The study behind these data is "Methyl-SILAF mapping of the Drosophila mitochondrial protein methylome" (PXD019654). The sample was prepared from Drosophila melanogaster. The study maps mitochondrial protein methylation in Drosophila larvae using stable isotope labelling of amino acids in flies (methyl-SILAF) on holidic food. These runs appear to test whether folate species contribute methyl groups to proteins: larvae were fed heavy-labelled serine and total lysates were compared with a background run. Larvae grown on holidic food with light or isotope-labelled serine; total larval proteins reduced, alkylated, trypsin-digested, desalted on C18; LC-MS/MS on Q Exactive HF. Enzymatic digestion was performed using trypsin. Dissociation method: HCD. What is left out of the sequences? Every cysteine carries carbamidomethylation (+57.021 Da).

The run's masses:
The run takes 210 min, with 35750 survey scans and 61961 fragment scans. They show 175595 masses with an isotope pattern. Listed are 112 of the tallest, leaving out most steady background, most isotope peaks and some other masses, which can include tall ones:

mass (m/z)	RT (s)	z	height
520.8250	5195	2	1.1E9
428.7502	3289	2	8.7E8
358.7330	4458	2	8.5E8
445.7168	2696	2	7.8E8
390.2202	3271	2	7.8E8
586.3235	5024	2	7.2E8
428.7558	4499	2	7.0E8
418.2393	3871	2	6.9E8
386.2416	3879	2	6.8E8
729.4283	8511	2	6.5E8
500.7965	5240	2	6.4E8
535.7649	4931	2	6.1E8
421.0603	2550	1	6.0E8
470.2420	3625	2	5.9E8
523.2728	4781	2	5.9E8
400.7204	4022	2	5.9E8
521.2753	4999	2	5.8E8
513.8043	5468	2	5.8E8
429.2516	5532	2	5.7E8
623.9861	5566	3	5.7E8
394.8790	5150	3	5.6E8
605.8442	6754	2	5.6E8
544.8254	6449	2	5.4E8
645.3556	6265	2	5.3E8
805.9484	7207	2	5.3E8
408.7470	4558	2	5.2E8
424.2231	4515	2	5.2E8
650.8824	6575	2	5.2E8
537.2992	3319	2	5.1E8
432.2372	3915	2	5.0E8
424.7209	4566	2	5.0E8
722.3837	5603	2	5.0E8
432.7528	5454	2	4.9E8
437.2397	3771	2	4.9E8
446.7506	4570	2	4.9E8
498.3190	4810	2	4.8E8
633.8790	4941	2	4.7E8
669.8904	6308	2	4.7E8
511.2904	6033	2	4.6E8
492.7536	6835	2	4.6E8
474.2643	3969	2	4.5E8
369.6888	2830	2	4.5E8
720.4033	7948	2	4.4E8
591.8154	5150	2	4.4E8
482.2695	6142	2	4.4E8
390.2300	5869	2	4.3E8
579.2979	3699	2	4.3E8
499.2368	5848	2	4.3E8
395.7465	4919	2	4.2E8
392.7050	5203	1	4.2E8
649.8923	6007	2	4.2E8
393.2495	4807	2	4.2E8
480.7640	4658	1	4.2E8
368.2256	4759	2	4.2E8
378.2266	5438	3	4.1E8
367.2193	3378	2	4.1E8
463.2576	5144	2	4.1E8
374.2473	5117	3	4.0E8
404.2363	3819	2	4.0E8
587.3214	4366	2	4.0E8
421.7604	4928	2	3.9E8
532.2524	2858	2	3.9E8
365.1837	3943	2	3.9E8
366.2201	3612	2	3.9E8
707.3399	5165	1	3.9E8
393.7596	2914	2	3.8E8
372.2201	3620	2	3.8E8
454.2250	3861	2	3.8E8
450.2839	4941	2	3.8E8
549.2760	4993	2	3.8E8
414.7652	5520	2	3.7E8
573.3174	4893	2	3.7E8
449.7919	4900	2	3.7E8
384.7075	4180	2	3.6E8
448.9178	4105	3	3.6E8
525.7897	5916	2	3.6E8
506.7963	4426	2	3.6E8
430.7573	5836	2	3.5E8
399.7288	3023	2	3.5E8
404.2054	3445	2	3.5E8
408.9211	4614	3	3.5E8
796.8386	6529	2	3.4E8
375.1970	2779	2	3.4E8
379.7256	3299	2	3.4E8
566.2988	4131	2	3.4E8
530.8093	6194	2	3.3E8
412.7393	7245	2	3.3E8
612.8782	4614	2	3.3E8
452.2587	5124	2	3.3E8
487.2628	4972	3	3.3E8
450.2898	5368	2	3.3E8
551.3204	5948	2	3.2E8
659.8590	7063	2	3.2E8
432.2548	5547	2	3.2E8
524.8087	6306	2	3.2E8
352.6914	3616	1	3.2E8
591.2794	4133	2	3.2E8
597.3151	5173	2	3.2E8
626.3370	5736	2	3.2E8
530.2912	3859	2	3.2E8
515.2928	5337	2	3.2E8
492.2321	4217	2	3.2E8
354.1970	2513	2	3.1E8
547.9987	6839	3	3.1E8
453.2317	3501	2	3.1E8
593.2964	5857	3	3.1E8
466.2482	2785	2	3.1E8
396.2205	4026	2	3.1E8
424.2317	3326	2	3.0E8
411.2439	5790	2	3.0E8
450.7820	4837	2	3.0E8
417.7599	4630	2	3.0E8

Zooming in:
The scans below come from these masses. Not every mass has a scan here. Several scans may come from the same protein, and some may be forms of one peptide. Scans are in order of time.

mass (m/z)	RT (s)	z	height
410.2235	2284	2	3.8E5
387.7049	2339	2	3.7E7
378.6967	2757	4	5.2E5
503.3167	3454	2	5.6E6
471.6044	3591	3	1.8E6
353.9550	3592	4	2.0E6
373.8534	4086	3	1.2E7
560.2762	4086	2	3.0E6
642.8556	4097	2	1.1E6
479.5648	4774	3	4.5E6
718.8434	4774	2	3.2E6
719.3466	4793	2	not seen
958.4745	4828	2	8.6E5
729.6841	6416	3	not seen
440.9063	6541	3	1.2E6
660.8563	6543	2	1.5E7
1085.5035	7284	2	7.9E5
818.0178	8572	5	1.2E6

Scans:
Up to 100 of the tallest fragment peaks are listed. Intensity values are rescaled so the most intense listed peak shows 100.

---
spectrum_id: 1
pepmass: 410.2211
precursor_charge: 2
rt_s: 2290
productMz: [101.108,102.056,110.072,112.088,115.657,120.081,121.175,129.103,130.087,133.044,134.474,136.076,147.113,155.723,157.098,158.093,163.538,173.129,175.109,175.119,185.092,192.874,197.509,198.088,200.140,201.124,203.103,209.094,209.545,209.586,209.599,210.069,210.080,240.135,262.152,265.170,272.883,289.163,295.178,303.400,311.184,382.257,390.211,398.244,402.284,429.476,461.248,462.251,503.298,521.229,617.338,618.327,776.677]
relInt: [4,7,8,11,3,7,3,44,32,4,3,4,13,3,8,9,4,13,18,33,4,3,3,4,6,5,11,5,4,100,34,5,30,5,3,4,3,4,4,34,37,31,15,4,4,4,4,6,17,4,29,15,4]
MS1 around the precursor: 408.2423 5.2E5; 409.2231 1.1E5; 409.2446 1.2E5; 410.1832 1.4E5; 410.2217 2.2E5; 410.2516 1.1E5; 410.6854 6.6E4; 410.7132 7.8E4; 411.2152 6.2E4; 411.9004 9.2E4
Potential peptides:
- TTNITNR (prob. 0.99)
Peak labels: 175.12 y1 | 617.34 y5 | 175.11 a2 | 503.30 y4 | 390.21 y3 | 112.09 Imm-R-NH3 | 203.10 b2 | 158.09 y1-NH3 | 289.16 y2 | 185.09 b2-H2O

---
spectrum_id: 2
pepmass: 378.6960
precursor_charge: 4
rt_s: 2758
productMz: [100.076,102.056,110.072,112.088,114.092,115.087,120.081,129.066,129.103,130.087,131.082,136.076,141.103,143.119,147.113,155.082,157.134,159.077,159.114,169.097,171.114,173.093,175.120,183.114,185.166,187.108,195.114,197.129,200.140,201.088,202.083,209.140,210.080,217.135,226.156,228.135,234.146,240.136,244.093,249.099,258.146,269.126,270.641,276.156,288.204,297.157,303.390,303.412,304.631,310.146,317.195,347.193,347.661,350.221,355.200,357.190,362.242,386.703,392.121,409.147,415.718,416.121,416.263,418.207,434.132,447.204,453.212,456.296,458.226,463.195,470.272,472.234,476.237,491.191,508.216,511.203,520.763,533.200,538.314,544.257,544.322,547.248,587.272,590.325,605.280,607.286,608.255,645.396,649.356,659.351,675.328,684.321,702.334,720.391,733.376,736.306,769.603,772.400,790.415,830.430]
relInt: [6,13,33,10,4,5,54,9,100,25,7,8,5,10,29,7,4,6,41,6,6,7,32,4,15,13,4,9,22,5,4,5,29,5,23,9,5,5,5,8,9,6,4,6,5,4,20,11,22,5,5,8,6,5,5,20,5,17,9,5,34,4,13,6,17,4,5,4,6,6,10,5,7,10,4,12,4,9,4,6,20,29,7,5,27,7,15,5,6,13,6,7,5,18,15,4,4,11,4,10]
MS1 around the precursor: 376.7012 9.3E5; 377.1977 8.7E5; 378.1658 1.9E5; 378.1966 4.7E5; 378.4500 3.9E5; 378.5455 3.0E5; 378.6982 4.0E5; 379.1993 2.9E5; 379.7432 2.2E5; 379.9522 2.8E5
Potential peptides:
- NSEHVIPKEEAEK isolated at M+2 (prob. 0.98)
Peak labels: 129.10 y1-H2O | 415.72 y7^2+ | 110.07 Imm-H | 147.11 y1 | 605.28 y5 | 130.09 y1-NH3 | 733.38 y6 | 102.06 Imm-E | 830.43 y7 | 258.15 y2-H2O | 347.19 y3 | 476.24 y4 | 587.27 y5-H2O | 276.16 y2 | 458.23 y4-H2O | 590.33 y10^2+ | 202.08 b2

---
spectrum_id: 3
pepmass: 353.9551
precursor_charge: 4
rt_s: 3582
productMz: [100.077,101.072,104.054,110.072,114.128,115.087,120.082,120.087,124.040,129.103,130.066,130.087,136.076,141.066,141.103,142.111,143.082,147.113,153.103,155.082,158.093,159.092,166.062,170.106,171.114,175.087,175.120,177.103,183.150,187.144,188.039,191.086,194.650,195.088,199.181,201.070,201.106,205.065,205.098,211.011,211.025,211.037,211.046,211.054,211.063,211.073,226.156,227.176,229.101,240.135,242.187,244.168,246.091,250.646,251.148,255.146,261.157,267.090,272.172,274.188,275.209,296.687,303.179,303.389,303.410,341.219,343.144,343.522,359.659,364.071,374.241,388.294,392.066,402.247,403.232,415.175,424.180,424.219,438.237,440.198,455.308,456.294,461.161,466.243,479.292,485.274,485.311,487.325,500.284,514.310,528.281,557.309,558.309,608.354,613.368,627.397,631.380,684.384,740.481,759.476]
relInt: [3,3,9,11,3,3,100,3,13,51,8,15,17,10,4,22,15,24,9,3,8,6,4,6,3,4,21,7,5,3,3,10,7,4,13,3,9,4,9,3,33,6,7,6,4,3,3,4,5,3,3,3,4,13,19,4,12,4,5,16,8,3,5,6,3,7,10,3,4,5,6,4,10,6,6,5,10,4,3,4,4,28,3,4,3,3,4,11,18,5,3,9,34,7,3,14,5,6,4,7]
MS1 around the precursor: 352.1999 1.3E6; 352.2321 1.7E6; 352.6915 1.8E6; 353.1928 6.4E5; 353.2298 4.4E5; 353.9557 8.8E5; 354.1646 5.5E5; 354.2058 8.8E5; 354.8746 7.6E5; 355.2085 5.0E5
Potential peptides:
- TPMNPIKQDIKK (prob. 0.90)
Peak labels: 129.10 y1-H2O | 147.11 y1 | 130.09 y1-NH3 | 104.05 Imm-M | 275.21 y2 | 194.65 y3^2+ | 759.48 y6 | 631.38 y5 | 388.29 y3 | 485.31 y8^2+ | 613.37 y5-H2O | 101.07 Imm-Q | 171.11 a2

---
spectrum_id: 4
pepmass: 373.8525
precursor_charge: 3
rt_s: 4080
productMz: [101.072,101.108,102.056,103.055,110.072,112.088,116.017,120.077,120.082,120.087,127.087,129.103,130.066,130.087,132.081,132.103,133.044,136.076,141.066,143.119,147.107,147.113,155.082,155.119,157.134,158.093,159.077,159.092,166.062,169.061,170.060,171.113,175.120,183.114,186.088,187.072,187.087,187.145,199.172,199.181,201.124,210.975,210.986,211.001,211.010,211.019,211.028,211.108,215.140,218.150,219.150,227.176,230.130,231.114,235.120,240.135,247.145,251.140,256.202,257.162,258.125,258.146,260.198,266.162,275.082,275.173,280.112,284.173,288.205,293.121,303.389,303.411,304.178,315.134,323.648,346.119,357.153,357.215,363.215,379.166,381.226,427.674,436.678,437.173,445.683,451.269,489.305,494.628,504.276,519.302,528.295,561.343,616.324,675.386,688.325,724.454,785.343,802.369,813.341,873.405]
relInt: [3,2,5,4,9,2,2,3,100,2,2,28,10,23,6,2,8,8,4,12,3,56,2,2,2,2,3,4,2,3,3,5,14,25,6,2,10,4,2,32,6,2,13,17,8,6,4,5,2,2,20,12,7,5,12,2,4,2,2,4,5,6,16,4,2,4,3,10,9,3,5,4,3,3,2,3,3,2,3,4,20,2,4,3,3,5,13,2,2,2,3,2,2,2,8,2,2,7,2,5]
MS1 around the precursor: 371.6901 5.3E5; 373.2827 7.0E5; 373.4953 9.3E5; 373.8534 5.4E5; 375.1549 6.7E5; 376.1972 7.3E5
Potential peptides:
- FVANCFPHK (prob. 0.99)
Peak labels: 120.08 Imm-F | 147.11 y1 | 129.10 y1-H2O | 130.09 y1-NH3 | 219.15 a2 | 381.23 y3 | 284.17 y2 | 110.07 Imm-H | 688.33 y5 | 133.04 Imm-C(cam) | 802.37 y6 | 873.41 y7 | 247.15 b2 | 266.16 y2-H2O | 363.22 y3-H2O | 528.30 y4 | 346.12 int ANC | 785.34 y6-NH3 | 101.11 Imm-K

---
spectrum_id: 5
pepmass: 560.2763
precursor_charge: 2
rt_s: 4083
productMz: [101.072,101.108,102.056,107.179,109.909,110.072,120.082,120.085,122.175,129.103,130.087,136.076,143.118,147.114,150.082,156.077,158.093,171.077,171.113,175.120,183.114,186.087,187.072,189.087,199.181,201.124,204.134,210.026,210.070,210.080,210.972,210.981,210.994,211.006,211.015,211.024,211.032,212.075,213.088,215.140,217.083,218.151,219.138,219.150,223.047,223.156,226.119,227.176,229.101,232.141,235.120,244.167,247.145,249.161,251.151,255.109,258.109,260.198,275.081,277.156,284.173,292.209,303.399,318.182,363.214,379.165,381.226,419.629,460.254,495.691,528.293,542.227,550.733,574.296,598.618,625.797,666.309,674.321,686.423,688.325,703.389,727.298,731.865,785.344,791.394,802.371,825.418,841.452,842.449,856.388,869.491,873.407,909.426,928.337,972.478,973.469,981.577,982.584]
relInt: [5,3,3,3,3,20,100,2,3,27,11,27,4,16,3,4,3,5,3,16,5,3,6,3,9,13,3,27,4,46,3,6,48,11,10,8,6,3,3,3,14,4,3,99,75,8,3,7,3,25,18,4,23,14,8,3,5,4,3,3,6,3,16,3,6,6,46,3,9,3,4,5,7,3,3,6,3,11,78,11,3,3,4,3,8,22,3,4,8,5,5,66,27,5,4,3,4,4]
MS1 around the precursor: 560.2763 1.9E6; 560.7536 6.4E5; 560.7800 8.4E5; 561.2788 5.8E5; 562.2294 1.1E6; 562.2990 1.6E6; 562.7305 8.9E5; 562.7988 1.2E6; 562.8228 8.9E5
The same neutral mass as scan 4, in a different charge state and at about the same time. The peaks in common include scan 4's b2, y1, y2, y3, y4, y5, y6 and y7.
Potential peptides:
- FVANCFPHK (prob. 0.99)
Peak labels: 120.08 Imm-F | 219.15 a2 | 873.41 y7 | 381.23 y3 | 129.10 y1-H2O | 247.15 b2 | 802.37 y6 | 110.07 Imm-H | 147.11 y1 | 688.33 y5 | 130.09 y1-NH3 | 284.17 y2 | 363.21 y3-H2O | 856.39 y7-NH3 | 972.48 y8 | 528.29 y4 | 101.11 Imm-K | 318.18 b3 | 785.34 y6-NH3

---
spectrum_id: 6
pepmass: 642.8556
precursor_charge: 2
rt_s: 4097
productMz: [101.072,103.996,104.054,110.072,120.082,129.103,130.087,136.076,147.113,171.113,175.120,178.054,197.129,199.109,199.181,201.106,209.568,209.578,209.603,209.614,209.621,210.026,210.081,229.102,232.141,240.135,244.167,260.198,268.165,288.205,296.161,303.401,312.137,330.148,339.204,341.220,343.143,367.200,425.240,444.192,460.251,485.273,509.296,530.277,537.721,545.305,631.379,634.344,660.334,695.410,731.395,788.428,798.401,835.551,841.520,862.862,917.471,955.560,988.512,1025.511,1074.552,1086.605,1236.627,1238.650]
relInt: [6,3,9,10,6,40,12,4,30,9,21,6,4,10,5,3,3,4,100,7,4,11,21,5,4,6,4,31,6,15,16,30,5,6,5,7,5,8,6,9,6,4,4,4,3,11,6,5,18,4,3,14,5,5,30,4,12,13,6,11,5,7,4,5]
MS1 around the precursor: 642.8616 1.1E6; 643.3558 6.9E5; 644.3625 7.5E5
Relative to scan 3, the neutral mass is about 128.09 Da lighter. The peaks in common include that scan's y1. Moved by the same mass: that scan's y3 to 260.20 (y2 here), y6 to 631.38 (y5 here).
Potential peptides:
- TPMNPIKQDIK (prob. 0.99)
Peak labels: 129.10 y1-H2O | 260.20 y2 | 147.11 y1 | 841.52 y7 | 955.56 y8 | 130.09 y1-NH3 | 1025.51 b9 | 199.11 b2 | 171.11 a2 | 104.05 Imm-M | 444.19 b4 | 1086.61 y9 | 101.07 Imm-Q | 330.15 b3 | 631.38 y5 | 312.14 b3-H2O | 343.14 int PMN | 634.34 prec-NH3^2+ | 695.41 int PIKQDI | 485.27 y4-H2O

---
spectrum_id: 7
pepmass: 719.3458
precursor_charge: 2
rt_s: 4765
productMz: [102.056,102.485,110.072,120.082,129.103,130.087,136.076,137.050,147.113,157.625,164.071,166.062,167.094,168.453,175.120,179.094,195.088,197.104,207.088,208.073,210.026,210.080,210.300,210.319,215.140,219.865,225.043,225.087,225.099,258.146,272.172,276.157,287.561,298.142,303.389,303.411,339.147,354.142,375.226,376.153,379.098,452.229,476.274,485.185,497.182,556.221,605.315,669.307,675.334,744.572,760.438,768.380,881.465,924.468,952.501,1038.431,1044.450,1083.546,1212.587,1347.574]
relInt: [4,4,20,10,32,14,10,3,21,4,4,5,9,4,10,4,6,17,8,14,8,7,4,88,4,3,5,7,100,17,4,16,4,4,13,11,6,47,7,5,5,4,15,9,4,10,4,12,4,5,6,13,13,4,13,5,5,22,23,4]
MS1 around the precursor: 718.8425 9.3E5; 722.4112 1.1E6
Potential peptides:
- SHEMALYETVEK isolated at M+1 (prob. 0.99)
Peak labels: 225.10 b2 | 354.14 b3 | 129.10 y1-H2O | 1212.59 y10 | 1083.55 y9 | 147.11 y1 | 110.07 Imm-H | 258.15 y2-H2O | 197.10 a2 | 276.16 y2 | 476.27 y4 | 130.09 y1-NH3 | 952.50 y8 | 881.47 y7 | 768.38 y6 | 669.31 b6 | 556.22 b5 | 136.08 Imm-Y | 485.19 b4 | 207.09 b2-H2O | 375.23 y3 | 1044.45 b9-H2O | 675.33 y11^2+ | 605.32 y5 | 102.06 Imm-E

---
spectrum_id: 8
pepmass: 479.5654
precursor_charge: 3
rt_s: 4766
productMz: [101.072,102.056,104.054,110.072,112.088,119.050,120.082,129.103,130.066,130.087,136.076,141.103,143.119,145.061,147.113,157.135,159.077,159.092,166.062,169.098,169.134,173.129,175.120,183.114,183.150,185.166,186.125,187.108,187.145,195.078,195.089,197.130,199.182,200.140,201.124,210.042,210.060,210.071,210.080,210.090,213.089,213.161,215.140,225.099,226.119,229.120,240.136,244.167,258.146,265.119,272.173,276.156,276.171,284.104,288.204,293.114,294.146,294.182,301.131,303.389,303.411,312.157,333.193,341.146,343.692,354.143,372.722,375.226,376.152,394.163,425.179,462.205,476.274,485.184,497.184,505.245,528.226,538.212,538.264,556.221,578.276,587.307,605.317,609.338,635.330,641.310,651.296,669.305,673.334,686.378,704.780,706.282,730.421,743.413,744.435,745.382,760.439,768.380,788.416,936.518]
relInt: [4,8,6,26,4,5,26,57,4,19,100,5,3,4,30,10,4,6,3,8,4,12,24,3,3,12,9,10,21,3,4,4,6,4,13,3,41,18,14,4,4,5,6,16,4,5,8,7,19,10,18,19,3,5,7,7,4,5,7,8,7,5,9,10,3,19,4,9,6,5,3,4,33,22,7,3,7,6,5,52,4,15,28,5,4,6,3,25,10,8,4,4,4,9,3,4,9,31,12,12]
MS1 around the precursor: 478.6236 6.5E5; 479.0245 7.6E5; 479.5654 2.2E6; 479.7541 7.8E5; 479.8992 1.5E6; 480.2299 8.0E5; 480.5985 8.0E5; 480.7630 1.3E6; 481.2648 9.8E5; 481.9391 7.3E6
Potential peptides:
- SHEMALYETVEK (prob. 0.99)
Peak labels: 136.08 Imm-Y | 129.10 y1-H2O | 556.22 b5 | 476.27 y4 | 768.38 y6 | 147.11 y1 | 605.32 y5 | 110.07 Imm-H | 669.31 b6 | 485.18 b4 | 130.09 y1-NH3 | 276.16 y2 | 258.15 y2-H2O | 354.14 b3 | 225.10 b2 | 587.31 y5-H2O | 201.12 int TV | 173.13 int TV-CO | 265.12 int YE-CO | 375.23 y3 | 102.06 Imm-E | 528.23 a5 | 293.11 int YE | 538.21 b5-H2O | 376.15 int YET-H2O | 104.05 Imm-M | 641.31 a6 | 229.12 int VE | 394.16 int YET | 183.11 int TV-H2O | 651.30 b6-H2O

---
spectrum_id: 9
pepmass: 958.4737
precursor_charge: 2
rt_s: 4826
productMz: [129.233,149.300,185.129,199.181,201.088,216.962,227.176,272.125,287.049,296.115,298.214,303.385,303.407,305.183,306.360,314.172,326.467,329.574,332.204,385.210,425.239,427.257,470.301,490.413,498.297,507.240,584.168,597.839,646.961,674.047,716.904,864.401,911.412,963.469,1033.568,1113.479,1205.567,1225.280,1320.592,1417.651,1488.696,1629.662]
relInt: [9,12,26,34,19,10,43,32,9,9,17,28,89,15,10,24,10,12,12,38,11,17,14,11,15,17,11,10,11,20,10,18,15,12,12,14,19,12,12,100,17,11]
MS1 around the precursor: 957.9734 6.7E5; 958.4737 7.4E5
Potential peptides:
- ILAEAPDGGQVEEVSDTGK isolated at M+1 (prob. 0.99)
Peak labels: 1417.65 y14 | 227.18 b2 | 385.21 int LAEA | 199.18 a2 | 272.13 int AEA | 314.17 int LAE | 1205.57 y12 | 864.40 y8 | 298.21 b3 | 507.24 y5 | 427.26 b4 | 1488.70 y15 | 305.18 y3 | 498.30 b5 | 470.30 a5 | 963.47 y9 | 1320.59 y13

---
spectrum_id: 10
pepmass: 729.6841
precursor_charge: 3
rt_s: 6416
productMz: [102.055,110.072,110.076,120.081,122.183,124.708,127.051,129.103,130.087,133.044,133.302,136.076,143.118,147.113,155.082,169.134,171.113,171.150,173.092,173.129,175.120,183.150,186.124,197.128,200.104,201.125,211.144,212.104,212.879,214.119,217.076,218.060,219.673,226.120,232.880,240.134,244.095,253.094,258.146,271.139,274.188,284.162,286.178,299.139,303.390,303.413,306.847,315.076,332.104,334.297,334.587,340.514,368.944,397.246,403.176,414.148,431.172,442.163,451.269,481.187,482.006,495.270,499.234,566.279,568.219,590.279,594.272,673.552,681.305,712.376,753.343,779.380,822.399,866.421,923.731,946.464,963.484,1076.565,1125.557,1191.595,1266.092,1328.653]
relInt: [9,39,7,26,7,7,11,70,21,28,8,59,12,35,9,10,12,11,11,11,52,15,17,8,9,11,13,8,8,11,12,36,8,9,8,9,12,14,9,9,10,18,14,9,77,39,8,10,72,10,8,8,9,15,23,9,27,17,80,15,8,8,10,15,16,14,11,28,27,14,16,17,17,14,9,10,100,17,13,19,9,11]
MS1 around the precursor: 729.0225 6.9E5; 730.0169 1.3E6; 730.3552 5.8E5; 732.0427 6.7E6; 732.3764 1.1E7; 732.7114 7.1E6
Potential peptides:
- CGNVISPMHDIPLYANEEK (prob. 0.99)
Peak labels: 963.48 y8 | 332.10 b3 | 129.10 y1-H2O | 136.08 Imm-Y | 110.07 Imm-H | 218.06 b2 | 147.11 y1 | 133.04 a1 | 431.17 b4 | 403.18 a4 | 130.09 y1-NH3 | 1191.60 y10 | 1076.57 y9 | 822.40 y14^2+ | 753.34 y6 | 481.19 int PMHD | 397.25 int VISP | 590.28 y5 | 866.42 y7 | 594.27 int PMHDI | 1328.65 y11 | 315.08 b3-NH3 | 414.15 b4-NH3 | 271.14 int GNV | 258.15 y2-H2O | 102.06 Imm-E

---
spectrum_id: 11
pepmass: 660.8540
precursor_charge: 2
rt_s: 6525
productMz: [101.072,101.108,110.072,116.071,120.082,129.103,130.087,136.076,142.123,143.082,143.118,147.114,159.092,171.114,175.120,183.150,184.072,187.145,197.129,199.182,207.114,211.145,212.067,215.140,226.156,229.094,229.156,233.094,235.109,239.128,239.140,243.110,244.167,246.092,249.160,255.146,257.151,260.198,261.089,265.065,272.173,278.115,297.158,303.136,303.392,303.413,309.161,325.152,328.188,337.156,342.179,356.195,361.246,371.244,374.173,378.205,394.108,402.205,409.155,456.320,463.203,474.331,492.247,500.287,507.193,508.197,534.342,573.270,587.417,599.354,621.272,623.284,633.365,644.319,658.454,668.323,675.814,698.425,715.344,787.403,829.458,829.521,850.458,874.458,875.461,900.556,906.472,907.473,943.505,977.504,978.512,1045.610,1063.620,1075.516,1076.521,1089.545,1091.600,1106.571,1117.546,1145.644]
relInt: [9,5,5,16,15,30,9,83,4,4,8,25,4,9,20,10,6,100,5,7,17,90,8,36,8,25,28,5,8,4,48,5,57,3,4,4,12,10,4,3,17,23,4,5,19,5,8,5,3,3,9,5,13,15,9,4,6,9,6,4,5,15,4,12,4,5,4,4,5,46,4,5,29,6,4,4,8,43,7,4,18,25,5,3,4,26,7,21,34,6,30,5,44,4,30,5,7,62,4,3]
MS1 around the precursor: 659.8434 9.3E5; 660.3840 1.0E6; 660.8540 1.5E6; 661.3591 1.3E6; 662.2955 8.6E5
Potential peptides:
- TIYNMVVEVPR (prob. 0.99)
Peak labels: 187.15 a2 | 136.08 Imm-Y | 1106.57 y9 | 599.35 y5 | 698.43 y6 | 215.14 b2 | 943.51 y8 | 175.12 y1 | 829.46 y7 | 272.17 y2 | 371.24 y3 | 500.29 y4 | 409.16 int YNM | 197.13 b2-H2O | 1089.55 y9-NH3 | 623.28 b5 | 492.25 b4 | 255.15 y2-NH3 | 378.21 b3 | 328.19 int VVE

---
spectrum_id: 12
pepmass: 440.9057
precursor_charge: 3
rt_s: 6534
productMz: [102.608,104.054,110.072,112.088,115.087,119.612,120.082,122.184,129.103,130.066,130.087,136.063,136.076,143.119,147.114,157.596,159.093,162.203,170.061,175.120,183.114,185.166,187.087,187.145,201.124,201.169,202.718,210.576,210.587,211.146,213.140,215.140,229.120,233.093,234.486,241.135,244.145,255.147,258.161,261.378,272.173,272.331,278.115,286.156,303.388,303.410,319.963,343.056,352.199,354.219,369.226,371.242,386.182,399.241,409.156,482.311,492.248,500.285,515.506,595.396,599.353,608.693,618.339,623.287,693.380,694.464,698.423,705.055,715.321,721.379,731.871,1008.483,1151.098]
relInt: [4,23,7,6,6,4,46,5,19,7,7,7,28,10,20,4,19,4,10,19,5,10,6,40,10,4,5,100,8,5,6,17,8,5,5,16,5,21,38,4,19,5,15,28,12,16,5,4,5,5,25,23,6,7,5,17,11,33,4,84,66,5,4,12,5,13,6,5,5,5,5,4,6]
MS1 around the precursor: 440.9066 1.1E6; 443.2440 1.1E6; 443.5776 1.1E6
Same neutral mass as scan 11, in a different charge state and at about the same time. The peaks in common include scan 11's b4, b5, y1, y2, y3, y4, y5 and y6.
Potential peptides:
- TIYNMVVEVPR (prob. 0.99)
Peak labels: 599.35 y5 | 187.15 a2 | 500.29 y4 | 136.08 Imm-Y | 371.24 y3 | 104.05 Imm-M | 255.15 y2-NH3 | 175.12 y1 | 272.17 y2 | 215.14 b2 | 623.29 b5 | 492.25 b4 | 698.42 y6 | 112.09 Imm-R-NH3 | 409.16 int YNM | 354.22 y3-NH3
Apparently also in the isolation window: WVLLPPR, 2+, precursor 440.78. Ions: 286.16 b2 | 369.23 y3 | 399.24 b3 | 482.31 y4 | 595.40 y5 | 694.46 y6

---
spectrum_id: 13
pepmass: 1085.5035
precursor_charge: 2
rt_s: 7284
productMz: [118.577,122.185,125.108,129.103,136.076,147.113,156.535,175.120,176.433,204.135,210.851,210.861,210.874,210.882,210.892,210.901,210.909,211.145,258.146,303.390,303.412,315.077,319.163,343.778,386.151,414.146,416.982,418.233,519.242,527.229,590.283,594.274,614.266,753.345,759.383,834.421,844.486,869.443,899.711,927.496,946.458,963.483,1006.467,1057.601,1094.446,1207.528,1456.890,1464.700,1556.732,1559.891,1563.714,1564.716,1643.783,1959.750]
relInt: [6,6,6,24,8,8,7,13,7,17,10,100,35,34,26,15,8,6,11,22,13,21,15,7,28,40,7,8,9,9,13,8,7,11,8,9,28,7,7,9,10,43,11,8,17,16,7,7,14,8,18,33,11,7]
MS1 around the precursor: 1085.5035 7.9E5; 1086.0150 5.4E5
Compared with scan 10, this peptide measures about 17.04 Da lighter. Recurring here: scan 10's y1, y5, y6 and y8.
Potential peptides:
- CGN(-nh3)VISPMHDIPLYANEEK (prob. 0.75)
Peak labels: 963.48 y8 | 414.15 b4 | 1564.72 b14-NH3 iso1 | 386.15 a4 | 129.10 y1-H2O | 315.08 b3 | 1563.71 b14-NH3 | 1094.45 b10 | 1207.53 b11 | 590.28 y5 | 753.35 y6 | 258.15 y2-H2O | 1643.78 y14 | 946.46 y8-NH3 | 519.24 y4 | 527.23 b5 | 147.11 y1 | 594.27 int PMHDI | 136.08 Imm-Y | 614.27 b6

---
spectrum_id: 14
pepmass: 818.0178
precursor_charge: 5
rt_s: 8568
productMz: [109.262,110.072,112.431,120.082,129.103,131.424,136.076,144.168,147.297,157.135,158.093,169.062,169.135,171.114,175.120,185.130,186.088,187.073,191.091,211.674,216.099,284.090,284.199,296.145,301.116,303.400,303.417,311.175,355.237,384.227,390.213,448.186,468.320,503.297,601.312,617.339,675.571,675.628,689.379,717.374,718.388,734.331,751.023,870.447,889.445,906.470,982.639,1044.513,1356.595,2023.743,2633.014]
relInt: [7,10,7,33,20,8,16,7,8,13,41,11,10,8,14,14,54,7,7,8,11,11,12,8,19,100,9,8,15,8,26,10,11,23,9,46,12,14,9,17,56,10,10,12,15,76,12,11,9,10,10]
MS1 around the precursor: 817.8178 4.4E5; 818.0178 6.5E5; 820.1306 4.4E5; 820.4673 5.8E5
Potential peptides:
- NADFANTIIAETHKFWQNLVHQSPASGSISTTNITNR isolated at M+2 (prob. 0.80)
Peak labels: 906.47 y8 | 718.39 y6 | 186.09 b2 | 617.34 y5 | 158.09 a2 | 120.08 Imm-F | 390.21 y3 | 503.30 y4 | 301.12 b3 | 889.45 b23^3+ | 175.12 y1 | 185.13 int IA | 157.14 int IA-CO | 216.10 int NT | 169.06 b2-NH3 | 284.09 b3-NH3 | 110.07 Imm-H | 448.19 b4 | 187.07 int AD

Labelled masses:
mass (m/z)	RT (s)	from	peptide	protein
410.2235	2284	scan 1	TTNITNR	Nurf-38
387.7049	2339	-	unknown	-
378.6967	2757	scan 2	NSEHVIPKEEAEK isolated at M+2	Nurf-38
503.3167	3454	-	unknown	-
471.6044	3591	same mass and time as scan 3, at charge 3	TPMNPIKQDIKK	Nurf-38
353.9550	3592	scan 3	TPMNPIKQDIKK	Nurf-38
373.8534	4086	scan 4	FVANCFPHK	Nurf-38
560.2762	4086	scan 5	FVANCFPHK	Nurf-38
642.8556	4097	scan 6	TPMNPIKQDIK	Nurf-38
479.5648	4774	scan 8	SHEMALYETVEK	Nurf-38
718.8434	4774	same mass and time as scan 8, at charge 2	SHEMALYETVEK	Nurf-38
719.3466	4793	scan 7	SHEMALYETVEK isolated at M+1	Nurf-38
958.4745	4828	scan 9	ILAEAPDGGQVEEVSDTGK isolated at M+1	a variant or close relative of Nurf-38
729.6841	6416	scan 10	CGNVISPMHDIPLYANEEK	Nurf-38
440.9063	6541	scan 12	TIYNMVVEVPR	Nurf-38
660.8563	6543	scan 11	TIYNMVVEVPR	Nurf-38
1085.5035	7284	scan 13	CGN(-nh3)VISPMHDIPLYANEEK (uncertain)	Nurf-38, if the peptide is right
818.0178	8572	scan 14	NADFANTIIAETHKFWQNLVHQSPASGSISTTNITNR isolated at M+2 (uncertain)	Nurf-38, if the peptide is right

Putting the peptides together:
- Scans 1, 2, 3, 4, 5, 6, 7, 8, 9, 10, 11 and 12: 9 peptides of Inorganic pyrophosphatase (Nurf-38, O77460) or of its close relatives. Scans 13 and 14 may belong here too.